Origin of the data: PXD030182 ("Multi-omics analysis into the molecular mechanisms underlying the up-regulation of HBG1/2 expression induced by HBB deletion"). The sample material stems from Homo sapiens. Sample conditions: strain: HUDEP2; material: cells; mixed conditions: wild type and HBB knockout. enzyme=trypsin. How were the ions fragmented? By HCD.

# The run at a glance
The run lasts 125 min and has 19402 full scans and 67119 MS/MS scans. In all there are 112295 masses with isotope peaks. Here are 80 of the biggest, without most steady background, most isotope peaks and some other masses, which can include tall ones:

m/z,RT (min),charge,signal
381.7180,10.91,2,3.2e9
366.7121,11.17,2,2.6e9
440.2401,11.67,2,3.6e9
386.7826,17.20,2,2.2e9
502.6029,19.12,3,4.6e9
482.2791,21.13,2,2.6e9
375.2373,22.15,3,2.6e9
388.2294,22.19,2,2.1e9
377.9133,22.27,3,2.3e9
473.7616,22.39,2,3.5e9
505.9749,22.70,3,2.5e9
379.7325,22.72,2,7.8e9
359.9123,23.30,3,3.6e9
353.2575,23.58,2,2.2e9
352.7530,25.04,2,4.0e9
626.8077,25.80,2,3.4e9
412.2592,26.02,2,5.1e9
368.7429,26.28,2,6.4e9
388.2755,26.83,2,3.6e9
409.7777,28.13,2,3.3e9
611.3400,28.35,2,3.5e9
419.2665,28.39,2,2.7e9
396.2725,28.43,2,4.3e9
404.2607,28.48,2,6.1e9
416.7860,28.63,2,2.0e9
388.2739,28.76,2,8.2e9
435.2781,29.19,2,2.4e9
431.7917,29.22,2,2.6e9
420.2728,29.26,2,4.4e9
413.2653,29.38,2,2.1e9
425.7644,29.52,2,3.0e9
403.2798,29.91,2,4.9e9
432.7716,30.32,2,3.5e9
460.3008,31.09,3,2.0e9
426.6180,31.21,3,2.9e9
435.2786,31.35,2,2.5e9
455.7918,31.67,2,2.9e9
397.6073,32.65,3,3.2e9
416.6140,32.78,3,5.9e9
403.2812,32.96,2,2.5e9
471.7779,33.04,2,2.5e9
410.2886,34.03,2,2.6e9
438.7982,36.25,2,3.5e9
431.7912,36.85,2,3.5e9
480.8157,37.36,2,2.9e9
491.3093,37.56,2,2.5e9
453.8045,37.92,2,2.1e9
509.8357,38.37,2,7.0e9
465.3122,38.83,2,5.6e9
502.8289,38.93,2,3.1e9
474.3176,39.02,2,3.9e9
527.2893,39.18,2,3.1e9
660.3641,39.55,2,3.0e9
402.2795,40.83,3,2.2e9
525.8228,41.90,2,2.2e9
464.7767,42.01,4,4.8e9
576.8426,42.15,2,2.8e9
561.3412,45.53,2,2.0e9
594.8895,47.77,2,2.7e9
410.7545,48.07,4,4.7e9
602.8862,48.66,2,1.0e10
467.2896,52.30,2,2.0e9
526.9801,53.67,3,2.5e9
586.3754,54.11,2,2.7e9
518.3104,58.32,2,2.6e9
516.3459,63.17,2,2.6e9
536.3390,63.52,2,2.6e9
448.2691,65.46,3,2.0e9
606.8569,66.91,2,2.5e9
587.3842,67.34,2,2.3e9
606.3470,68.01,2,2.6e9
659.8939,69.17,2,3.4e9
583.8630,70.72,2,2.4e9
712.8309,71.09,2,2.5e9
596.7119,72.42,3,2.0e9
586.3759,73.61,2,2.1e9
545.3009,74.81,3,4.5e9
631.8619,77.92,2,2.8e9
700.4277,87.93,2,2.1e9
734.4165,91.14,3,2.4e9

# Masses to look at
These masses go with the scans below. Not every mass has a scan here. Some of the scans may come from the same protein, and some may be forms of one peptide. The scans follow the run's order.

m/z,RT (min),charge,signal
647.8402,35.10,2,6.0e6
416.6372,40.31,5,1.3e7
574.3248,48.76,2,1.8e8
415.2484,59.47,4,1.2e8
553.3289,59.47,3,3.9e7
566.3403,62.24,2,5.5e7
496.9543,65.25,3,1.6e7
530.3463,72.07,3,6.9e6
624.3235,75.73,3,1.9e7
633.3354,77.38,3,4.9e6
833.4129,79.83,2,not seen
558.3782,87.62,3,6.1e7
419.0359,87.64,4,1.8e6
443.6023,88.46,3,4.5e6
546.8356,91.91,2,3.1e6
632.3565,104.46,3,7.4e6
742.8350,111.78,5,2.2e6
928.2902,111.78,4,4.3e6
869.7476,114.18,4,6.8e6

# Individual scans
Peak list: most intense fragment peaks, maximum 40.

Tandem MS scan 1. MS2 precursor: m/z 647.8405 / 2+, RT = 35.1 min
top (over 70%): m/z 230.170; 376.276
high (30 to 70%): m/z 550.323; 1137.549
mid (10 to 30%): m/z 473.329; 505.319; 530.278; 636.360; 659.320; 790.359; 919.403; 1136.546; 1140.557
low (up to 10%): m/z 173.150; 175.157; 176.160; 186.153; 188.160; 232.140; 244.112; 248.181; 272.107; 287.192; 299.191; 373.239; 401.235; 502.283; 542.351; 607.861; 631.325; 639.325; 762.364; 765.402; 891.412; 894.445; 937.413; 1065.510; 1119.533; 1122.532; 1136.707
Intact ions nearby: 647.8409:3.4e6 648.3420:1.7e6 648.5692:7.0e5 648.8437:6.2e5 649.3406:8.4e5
Best hit: (+229.16)-GNEEMEK(+229.16)
Estimated probability: 99%
Peak identities:
- intact tag, 230.170
- b1, 287.192
- a2, 373.239
- y1, 376.276
- b2, 401.235
- a3, 502.283
- y2, 505.319
- b3, 530.278
- a4, 631.325
- y3, 636.360
- precursor-NH3(2+), 639.325
- b4, 659.320
- a5, 762.364
- y4, 765.402
- b5, 790.359
- a6, 891.412
- y5, 894.445
- b6, 919.403

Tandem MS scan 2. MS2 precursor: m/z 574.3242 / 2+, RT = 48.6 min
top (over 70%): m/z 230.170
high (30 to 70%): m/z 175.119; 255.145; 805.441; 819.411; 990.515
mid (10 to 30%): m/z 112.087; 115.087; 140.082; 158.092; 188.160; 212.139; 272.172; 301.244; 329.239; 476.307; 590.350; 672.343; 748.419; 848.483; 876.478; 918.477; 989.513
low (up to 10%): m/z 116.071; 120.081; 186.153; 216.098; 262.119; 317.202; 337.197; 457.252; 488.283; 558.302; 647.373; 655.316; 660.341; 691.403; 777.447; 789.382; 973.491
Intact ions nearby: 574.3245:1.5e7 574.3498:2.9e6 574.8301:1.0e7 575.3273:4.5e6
Best hit: (+229.16)-VFNTGGAPR
Estimated probability: 99%
Peak identities:
- imm. R-NH3, 112.087
- imm. F, 120.081
- y1-NH3, 158.092
- y1, 175.119
- internal NT, 216.098
- intact tag, 230.170
- y2-NH3, 255.145
- internal FN, 262.119
- y2, 272.172
- a1, 301.244
- b1, 329.239
- y5, 457.252
- b2, 476.307
- y6, 558.302
- b3, 590.350
- y7-NH3, 655.316
- y7, 672.343
- b4, 691.403
- b5, 748.419
- a6, 777.447
- b6, 805.441
- y8, 819.411
- a7, 848.483
- b7, 876.478

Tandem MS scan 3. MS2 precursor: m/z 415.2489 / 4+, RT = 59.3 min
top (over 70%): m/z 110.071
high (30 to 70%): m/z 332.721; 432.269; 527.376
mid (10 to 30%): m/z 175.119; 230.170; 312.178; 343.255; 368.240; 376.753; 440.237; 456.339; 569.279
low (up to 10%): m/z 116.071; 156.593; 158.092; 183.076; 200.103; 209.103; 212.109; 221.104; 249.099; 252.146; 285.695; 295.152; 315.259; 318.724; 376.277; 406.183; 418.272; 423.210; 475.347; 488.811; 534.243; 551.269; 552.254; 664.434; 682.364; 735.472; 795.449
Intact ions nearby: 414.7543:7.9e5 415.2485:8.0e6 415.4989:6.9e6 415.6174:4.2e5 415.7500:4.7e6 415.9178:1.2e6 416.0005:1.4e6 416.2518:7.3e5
Best hit: (+229.16)-IIAHAQLLEQHR
Estimated probability: 99%
Peak identities:
- imm. H, 110.071
- y2(2+), 156.593
- y1-NH3, 158.092
- y1, 175.119
- internal AQ, 200.103
- internal AH, 209.103
- y3-NH3(2+), 212.109
- intact tag, 230.170
- y2-NH3, 295.152
- y2, 312.178
- a1, 315.259
- b4(2+), 332.721
- b1, 343.255
- b5(2+), 368.240
- y3-NH3, 423.210
- b6(2+), 432.269
- y3, 440.237
- b2, 456.339
- b7(2+), 488.811
- b3, 527.376
- y4-H2O, 551.269
- y4-NH3, 552.254
- y4, 569.279
- b4, 664.434
- y5, 682.364
- b5, 735.472
- y6, 795.449

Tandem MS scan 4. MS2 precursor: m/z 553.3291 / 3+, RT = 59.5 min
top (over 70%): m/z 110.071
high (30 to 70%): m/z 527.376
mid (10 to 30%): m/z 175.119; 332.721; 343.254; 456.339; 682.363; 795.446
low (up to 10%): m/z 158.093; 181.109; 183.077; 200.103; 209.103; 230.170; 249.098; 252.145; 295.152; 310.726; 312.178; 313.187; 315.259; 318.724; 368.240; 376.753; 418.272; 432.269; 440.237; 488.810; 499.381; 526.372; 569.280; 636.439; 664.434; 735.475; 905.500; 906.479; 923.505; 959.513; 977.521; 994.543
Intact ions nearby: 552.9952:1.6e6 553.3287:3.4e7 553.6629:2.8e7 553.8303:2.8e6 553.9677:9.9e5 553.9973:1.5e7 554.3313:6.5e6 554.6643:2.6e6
The same neutral mass as scan 3, at another charge and at about the same time. The peaks in common include scan 3's b6(2+), b7(2+), y1, y2, y3, y4, y5 and y6.
Best hit: (+229.16)-IIAHAQLLEQHR
Estimated probability: 99%
Peak identities:
- imm. H, 110.071
- y1-NH3, 158.093
- y1, 175.119
- internal AH-CO, 181.109
- internal AQ, 200.103
- internal AH, 209.103
- intact tag, 230.170
- y2-NH3, 295.152
- y2, 312.178
- internal AQL, 313.187
- a1, 315.259
- b4(2+), 332.721
- b1, 343.254
- b5(2+), 368.240
- b6(2+), 432.269
- y3, 440.237
- b2, 456.339
- b7(2+), 488.810
- a3, 499.381
- b3, 527.376
- y4, 569.280
- a4, 636.439
- b4, 664.434
- y5, 682.363
- b5, 735.475
- y6, 795.446
- y7-H2O, 905.500
- y7-NH3, 906.479
- y7, 923.505
- y8-NH3, 977.521
- y8, 994.543

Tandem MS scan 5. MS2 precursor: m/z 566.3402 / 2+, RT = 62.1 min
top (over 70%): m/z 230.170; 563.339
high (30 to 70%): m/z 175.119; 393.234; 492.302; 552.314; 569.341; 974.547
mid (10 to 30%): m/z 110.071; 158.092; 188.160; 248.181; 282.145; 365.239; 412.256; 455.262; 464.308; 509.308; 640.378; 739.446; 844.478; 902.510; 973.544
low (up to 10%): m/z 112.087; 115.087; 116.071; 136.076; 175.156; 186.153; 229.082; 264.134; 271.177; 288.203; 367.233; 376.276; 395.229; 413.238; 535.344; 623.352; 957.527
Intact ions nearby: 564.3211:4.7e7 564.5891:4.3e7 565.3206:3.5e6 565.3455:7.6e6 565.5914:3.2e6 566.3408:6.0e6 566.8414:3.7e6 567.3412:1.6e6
Best hit: (+229.16)-YVAPPSLR
Estimated probability: 99%
Peak identities:
- imm. R-NH3, 112.087
- imm. Y, 136.076
- y1-NH3, 158.092
- y1, 175.119
- intact tag, 230.170
- internal PPS-H2O, 264.134
- y2-NH3, 271.177
- internal PPS, 282.145
- y2, 288.203
- a1, 365.239
- b1, 393.234
- internal PPSL, 395.229
- y4-NH3, 455.262
- a2, 464.308
- b2, 492.302
- a3, 535.344
- y5-NH3, 552.314
- b3, 563.339
- y5, 569.341
- y6-NH3, 623.352
- y6, 640.378
- y7, 739.446
- b6, 844.478

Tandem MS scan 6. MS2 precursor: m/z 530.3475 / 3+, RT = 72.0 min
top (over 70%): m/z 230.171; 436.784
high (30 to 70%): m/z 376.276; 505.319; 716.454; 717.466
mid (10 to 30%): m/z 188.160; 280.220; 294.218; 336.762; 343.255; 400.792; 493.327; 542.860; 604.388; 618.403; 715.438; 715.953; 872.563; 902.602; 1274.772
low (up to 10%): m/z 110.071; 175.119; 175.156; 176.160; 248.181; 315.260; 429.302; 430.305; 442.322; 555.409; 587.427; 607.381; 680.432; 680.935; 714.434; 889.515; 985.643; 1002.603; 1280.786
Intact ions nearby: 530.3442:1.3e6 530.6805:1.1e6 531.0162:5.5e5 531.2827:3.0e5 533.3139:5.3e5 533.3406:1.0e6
Best hit: (+229.16)-K(+229.16)LGDLVEK(+229.16)
Estimated probability: 99%
Peak identities:
- intact tag, 230.171
- b1(2+), 294.218
- y1, 376.276
- b4(2+), 436.784
- b5(2+), 493.327
- y2, 505.319
- b6(2+), 542.860
- b1, 587.427
- y3, 604.388
- b7(2+), 607.381
- y4, 717.466
- b4, 872.563
- y6, 889.515
- b5, 985.643
- y7, 1002.603

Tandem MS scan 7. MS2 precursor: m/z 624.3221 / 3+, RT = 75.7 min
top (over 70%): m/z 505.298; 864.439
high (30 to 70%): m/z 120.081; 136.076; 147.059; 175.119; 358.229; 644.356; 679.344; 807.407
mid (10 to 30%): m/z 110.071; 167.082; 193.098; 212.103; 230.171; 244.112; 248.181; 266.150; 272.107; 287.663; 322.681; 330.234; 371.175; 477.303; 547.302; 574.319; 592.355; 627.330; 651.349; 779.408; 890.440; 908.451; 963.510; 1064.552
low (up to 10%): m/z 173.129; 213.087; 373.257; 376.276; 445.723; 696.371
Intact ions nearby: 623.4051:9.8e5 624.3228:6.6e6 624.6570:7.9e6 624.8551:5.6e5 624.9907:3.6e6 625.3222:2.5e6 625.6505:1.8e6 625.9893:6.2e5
Best hit: [+229.1629]-QFC[+71.0371]QTVGYPC[+71.0371]VVR
Estimated probability: 90%
Peak identities:
- imm. F, 120.081
- imm. Y, 136.076
- y1, 175.119
- intact tag, 230.171
- internal PC[+71.0371]-CO, 244.112
- internal PC[+71.0371], 272.107
- y5(2+), 322.681
- a1, 330.234
- b1, 358.229
- internal PC[+71.0371]V, 371.175
- y3, 373.257
- a2, 477.303
- b2, 505.298
- y4, 547.302
- y5-NH3, 627.330
- y5, 644.356
- a3, 651.349
- b3, 679.344
- a4, 779.408
- b4, 807.407
- y7, 864.439
- b5-H2O, 890.440
- b5, 908.451
- y8, 963.510

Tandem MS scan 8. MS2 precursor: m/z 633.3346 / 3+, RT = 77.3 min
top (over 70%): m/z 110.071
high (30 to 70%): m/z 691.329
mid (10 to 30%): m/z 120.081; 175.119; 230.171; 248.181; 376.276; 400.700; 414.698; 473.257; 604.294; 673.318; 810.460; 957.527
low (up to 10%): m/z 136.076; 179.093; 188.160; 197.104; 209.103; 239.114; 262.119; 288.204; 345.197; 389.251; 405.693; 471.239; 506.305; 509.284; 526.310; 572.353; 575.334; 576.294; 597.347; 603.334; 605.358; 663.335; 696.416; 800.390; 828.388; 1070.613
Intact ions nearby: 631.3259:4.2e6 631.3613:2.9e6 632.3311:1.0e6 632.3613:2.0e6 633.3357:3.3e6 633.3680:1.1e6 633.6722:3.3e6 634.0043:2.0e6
Best hit: (+229.16)-DQMSHLFNVAHTLR
Estimated probability: 99%
Peak identities:
- imm. H, 110.071
- imm. F, 120.081
- y1, 175.119
- internal AH, 209.103
- intact tag, 230.171
- internal HT, 239.114
- internal FN, 262.119
- y2, 288.204
- b1, 345.197
- y3, 389.251
- b5-H2O(2+), 405.693
- b5(2+), 414.698
- b6(2+), 471.239
- b2, 473.257
- y4-NH3, 509.284
- y4, 526.310
- y5, 597.347
- b3, 604.294
- a4, 663.335
- b4-H2O, 673.318
- b4, 691.329
- y6, 696.416
- a5, 800.390
- y7, 810.460
- b5, 828.388
- y8, 957.527
- y9, 1070.613

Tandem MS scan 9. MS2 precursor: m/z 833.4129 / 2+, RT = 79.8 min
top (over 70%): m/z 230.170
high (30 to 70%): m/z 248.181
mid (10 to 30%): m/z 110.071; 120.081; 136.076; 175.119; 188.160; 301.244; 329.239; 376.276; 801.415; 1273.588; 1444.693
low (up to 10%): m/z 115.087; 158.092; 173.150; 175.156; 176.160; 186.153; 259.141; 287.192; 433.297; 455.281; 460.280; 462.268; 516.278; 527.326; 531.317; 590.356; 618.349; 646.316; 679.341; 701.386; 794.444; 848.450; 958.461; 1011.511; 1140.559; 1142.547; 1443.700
Best hit: (+229.16)-VMASM(+15.99)FYEVSTR
Estimated probability: 99%
Peak identities:
- imm. F, 120.081
- imm. Y, 136.076
- y1-NH3, 158.092
- y1, 175.119
- intact tag, 230.170
- y2-NH3, 259.141
- a1, 301.244
- b1, 329.239
- b2, 460.280
- y4, 462.268
- b3, 531.317
- a4, 590.356
- b4, 618.349
- b5-CH4SO, 701.386
- precursor-CH4SO(2+), 801.415
- b6-CH4SO, 848.450
- b8-CH4SO, 1140.559
- y10-CH4SO, 1142.547
- y11-CH4SO, 1273.588

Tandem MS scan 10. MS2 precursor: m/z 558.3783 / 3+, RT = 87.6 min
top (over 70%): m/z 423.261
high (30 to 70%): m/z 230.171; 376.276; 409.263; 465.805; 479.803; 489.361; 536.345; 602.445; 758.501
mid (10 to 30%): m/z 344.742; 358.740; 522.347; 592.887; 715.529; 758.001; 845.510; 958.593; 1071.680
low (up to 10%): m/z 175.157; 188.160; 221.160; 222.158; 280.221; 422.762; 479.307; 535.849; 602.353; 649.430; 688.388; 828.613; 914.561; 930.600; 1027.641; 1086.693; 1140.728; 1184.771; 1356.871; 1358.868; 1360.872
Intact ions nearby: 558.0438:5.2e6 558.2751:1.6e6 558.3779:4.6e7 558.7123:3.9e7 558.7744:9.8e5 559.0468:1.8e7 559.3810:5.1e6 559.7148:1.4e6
Best hit: (+229.16)-K(+229.16)EEILLIK(+229.16)
Estimated probability: 99%
Peak identities:
- intact tag, 230.171
- b2(2+), 358.740
- y1, 376.276
- b3(2+), 423.261
- b4(2+), 479.803
- y2, 489.361
- b5(2+), 536.345
- b6(2+), 592.887
- y3, 602.445
- b7(2+), 649.430
- y4, 715.529
- y5, 828.613
- b3, 845.510
- a4, 930.600
- b4, 958.593
- b5, 1071.680
- y7, 1086.693
- b6, 1184.771

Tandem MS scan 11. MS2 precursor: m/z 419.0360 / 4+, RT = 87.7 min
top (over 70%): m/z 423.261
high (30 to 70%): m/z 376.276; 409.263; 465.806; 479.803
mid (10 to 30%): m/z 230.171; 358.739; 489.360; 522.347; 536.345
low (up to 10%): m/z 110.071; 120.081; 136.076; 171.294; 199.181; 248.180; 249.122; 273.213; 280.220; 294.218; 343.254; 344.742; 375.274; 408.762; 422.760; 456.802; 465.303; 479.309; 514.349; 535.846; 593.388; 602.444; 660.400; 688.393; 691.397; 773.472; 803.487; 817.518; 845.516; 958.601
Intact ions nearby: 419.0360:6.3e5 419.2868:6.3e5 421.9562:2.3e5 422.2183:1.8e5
The same neutral mass as scan 10, in a different charge state and at about the same time. Recurring here: that scan's b3, b3(2+), b4, b4(2+), b5(2+), y1, y2 and y3.
Best hit: (+229.16)-K(+229.16)EEILLIK(+229.16)
Estimated probability: 99%
Peak identities:
- intact tag, 230.171
- b1(2+), 294.218
- b2(2+), 358.739
- y1, 376.276
- b3(2+), 423.261
- b4(2+), 479.803
- y2, 489.360
- b5(2+), 536.345
- y3, 602.444
- a3, 817.518
- b3, 845.516
- b4, 958.601

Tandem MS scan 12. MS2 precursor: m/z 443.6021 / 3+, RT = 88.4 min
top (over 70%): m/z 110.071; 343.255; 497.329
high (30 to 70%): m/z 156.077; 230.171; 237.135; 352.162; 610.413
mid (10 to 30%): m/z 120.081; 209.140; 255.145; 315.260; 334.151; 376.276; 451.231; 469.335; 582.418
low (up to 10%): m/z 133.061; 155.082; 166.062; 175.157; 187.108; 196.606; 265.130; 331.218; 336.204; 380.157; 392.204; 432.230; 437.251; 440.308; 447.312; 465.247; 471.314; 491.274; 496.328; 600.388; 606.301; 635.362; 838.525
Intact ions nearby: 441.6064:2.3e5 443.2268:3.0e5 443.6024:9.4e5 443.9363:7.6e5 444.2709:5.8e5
Best hit: (+229.16)-LPGLIDVHVH
Estimated probability: 99%
Peak identities:
- imm. H, 110.071
- internal PG, 155.082
- y1, 156.077
- y3(2+), 196.606
- intact tag, 230.171
- y2-H2O, 237.135
- y2, 255.145
- a1, 315.260
- internal VHV, 336.204
- b1, 343.255
- internal DVH, 352.162
- y3, 392.204
- b2, 440.308
- internal DVHV, 451.231
- internal IDVH, 465.247
- a3, 469.335
- y4, 491.274
- b3, 497.329
- a4, 582.418
- y5, 606.301
- b4, 610.413
- b6, 838.525

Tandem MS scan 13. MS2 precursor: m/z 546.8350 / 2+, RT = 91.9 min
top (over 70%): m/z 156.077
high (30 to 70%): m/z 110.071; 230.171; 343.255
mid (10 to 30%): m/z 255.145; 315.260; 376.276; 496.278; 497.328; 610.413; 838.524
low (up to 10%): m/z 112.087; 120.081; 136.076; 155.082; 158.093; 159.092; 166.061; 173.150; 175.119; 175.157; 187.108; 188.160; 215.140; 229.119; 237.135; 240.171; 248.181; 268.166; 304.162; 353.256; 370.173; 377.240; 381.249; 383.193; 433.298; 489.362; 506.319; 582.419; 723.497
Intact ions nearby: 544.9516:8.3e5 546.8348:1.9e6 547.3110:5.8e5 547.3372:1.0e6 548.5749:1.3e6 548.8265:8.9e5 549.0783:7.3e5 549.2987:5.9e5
Relative to scan 12, the neutral mass is about 236.13 Da lighter. The peaks in common include that scan's b1, b3, b4, b6, y1 and y2. Shifted by that mass: that scan's y5 to 370.173 (y3 here).
Best hit: (+229.16)-LPGLIDVH
Estimated probability: 99%
Peak identities:
- imm. H, 110.071
- internal PG, 155.082
- y1, 156.077
- internal ID, 229.119
- intact tag, 230.171
- y2-H2O, 237.135
- y2, 255.145
- internal PGL, 268.166
- a1, 315.260
- b1, 343.255
- y3, 370.173
- internal PGLI, 381.249
- internal PGLID, 496.278
- b3, 497.328
- a4, 582.419
- b4, 610.413
- b5, 723.497
- b6, 838.524

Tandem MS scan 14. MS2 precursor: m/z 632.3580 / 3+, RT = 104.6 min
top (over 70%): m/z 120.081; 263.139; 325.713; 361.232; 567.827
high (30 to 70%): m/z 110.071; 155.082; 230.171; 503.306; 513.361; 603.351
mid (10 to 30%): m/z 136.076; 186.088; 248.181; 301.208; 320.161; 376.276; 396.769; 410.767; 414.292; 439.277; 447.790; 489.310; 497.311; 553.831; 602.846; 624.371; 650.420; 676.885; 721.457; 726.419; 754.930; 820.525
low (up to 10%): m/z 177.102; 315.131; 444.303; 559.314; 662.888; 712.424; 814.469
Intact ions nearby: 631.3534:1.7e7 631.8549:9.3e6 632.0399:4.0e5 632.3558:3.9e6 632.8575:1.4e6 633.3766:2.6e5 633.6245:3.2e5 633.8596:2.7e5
Best hit: (+229.16)-AIVHAVGQELQVTGPF
Estimated probability: 99%
Peak identities:
- imm. H, 110.071
- imm. F, 120.081
- internal GP, 155.082
- internal GQ, 186.088
- intact tag, 230.171
- y2, 263.139
- b1, 301.208
- internal GQE, 315.131
- y3, 320.161
- b4(2+), 325.713
- b5(2+), 361.232
- b6(2+), 410.767
- b2, 414.292
- b7(2+), 439.277
- b8(2+), 503.306
- b3, 513.361
- b9-NH3(2+), 559.314
- b9(2+), 567.827
- b10(2+), 624.371
- b4, 650.420
- b5, 721.457
- b6, 820.525

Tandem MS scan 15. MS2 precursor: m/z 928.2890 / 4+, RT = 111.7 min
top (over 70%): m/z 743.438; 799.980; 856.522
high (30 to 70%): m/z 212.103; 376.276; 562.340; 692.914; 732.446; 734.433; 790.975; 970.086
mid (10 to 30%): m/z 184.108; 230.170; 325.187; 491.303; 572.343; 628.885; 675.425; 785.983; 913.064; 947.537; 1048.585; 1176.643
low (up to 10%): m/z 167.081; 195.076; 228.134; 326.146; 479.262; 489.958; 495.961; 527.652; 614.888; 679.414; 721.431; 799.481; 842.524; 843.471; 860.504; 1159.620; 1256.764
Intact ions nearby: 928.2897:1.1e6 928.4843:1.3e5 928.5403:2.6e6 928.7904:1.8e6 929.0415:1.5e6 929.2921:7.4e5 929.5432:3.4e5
Best hit: (+229.16)-ALK(+229.16)EENIQTLLINPNIATVQTSQGLADK(+229.16)
Estimated probability: 99%
Peak identities:
- internal NP-CO, 184.108
- internal NP, 212.103
- internal NI, 228.134
- intact tag, 230.170
- internal INP, 325.187
- internal NPN, 326.146
- y1, 376.276
- y2, 491.303
- y3, 562.340
- b6(2+), 572.343
- b7(2+), 628.885
- y4, 675.425
- b8(2+), 692.914
- y5, 732.446
- b9-H2O(2+), 734.433
- b9(2+), 743.438
- b10-H2O(2+), 790.975
- b10(2+), 799.980
- y6-NH3, 843.471
- b11(2+), 856.522
- y6, 860.504
- b12(2+), 913.064
- y7, 947.537
- b13(2+), 970.086
- y8, 1048.585
- y9-NH3, 1159.620
- y9, 1176.643
- b7, 1256.764

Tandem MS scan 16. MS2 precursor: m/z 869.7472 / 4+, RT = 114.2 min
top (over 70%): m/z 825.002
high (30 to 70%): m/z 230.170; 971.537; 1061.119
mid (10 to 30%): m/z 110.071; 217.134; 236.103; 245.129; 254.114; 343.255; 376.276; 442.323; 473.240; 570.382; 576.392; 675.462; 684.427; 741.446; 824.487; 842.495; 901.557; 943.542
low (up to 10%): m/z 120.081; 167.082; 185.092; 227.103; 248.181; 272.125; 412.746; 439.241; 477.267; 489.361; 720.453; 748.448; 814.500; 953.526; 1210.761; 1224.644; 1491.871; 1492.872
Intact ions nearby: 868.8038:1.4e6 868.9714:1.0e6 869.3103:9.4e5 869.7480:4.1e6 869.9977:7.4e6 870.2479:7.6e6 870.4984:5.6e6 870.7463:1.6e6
Best hit: (+229.16)-LVQNGTEPSSLPFLDPNARPLVPEVSIK(+229.16)
Estimated probability: 99%
Peak identities:
- imm. F, 120.081
- internal PS-H2O, 167.082
- internal PS, 185.092
- internal PF-CO, 217.134
- internal EP, 227.103
- intact tag, 230.170
- internal PF, 245.129
- internal PSS-H2O, 254.114
- internal PSS, 272.125
- b1, 343.255
- y1, 376.276
- internal PNAR, 439.241
- b2, 442.323
- internal PFLD, 473.240
- y2, 489.361
- b3, 570.382
- y3, 576.392
- y4, 675.462
- b4, 684.427
- b5, 741.446
- a6, 814.500
- b6-H2O, 824.487
- y13(2+), 825.002
- b6, 842.495
- y6, 901.557
- a7, 943.542
- b7-H2O, 953.526
- b7, 971.537
- y17(2+), 1061.119
- y9, 1210.761
- b10-H2O, 1224.644

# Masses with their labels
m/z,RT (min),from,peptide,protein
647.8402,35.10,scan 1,(+229.16)-GNEEMEK(+229.16),ATG14
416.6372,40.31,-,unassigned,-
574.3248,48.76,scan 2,(+229.16)-VFNTGGAPR,CAD
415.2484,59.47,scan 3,(+229.16)-IIAHAQLLEQHR,CAD
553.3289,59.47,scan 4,(+229.16)-IIAHAQLLEQHR,CAD
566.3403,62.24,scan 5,(+229.16)-YVAPPSLR,CAD
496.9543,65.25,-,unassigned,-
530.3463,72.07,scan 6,(+229.16)-K(+229.16)LGDLVEK(+229.16),ATG14
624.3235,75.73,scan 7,[+229.1629]-QFC[+71.0371]QTVGYPC[+71.0371]VVR,CAD
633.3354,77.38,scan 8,(+229.16)-DQMSHLFNVAHTLR,CAD
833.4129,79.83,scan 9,(+229.16)-VMASM(+15.99)FYEVSTR,CAD
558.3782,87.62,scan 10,(+229.16)-K(+229.16)EEILLIK(+229.16),CAD
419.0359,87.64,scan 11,(+229.16)-K(+229.16)EEILLIK(+229.16),CAD
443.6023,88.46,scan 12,(+229.16)-LPGLIDVHVH,CAD
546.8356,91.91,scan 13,(+229.16)-LPGLIDVH,CAD
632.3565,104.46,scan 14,(+229.16)-AIVHAVGQELQVTGPF,CAD
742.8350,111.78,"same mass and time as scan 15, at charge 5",(+229.16)-ALK(+229.16)EENIQTLLINPNIATVQTSQGLADK(+229.16),CAD
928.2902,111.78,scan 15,(+229.16)-ALK(+229.16)EENIQTLLINPNIATVQTSQGLADK(+229.16),CAD
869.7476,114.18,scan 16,(+229.16)-LVQNGTEPSSLPFLDPNARPLVPEVSIK(+229.16),CAD

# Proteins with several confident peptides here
- Scans 1 and 6: 2 peptides of Beclin 1-associated autophagy-related key regulator (ATG14, Q6ZNE5). These scans cover residues 130-136 and 171-178 of its 492 residues.
- Scans 2, 3, 4, 5, 7, 8, 9, 10, 11, 12, 13, 14, 15 and 16: 12 peptides of Multifunctional protein CAD (CAD, P27708). These scans cover residues 138-165, 169-177, 422-449, 843-854, 1076-1088, 1184-1199, 1464-1473, 1618-1625, 1935-1948, 1964-1975 and 2103-2110 of its 2225 residues.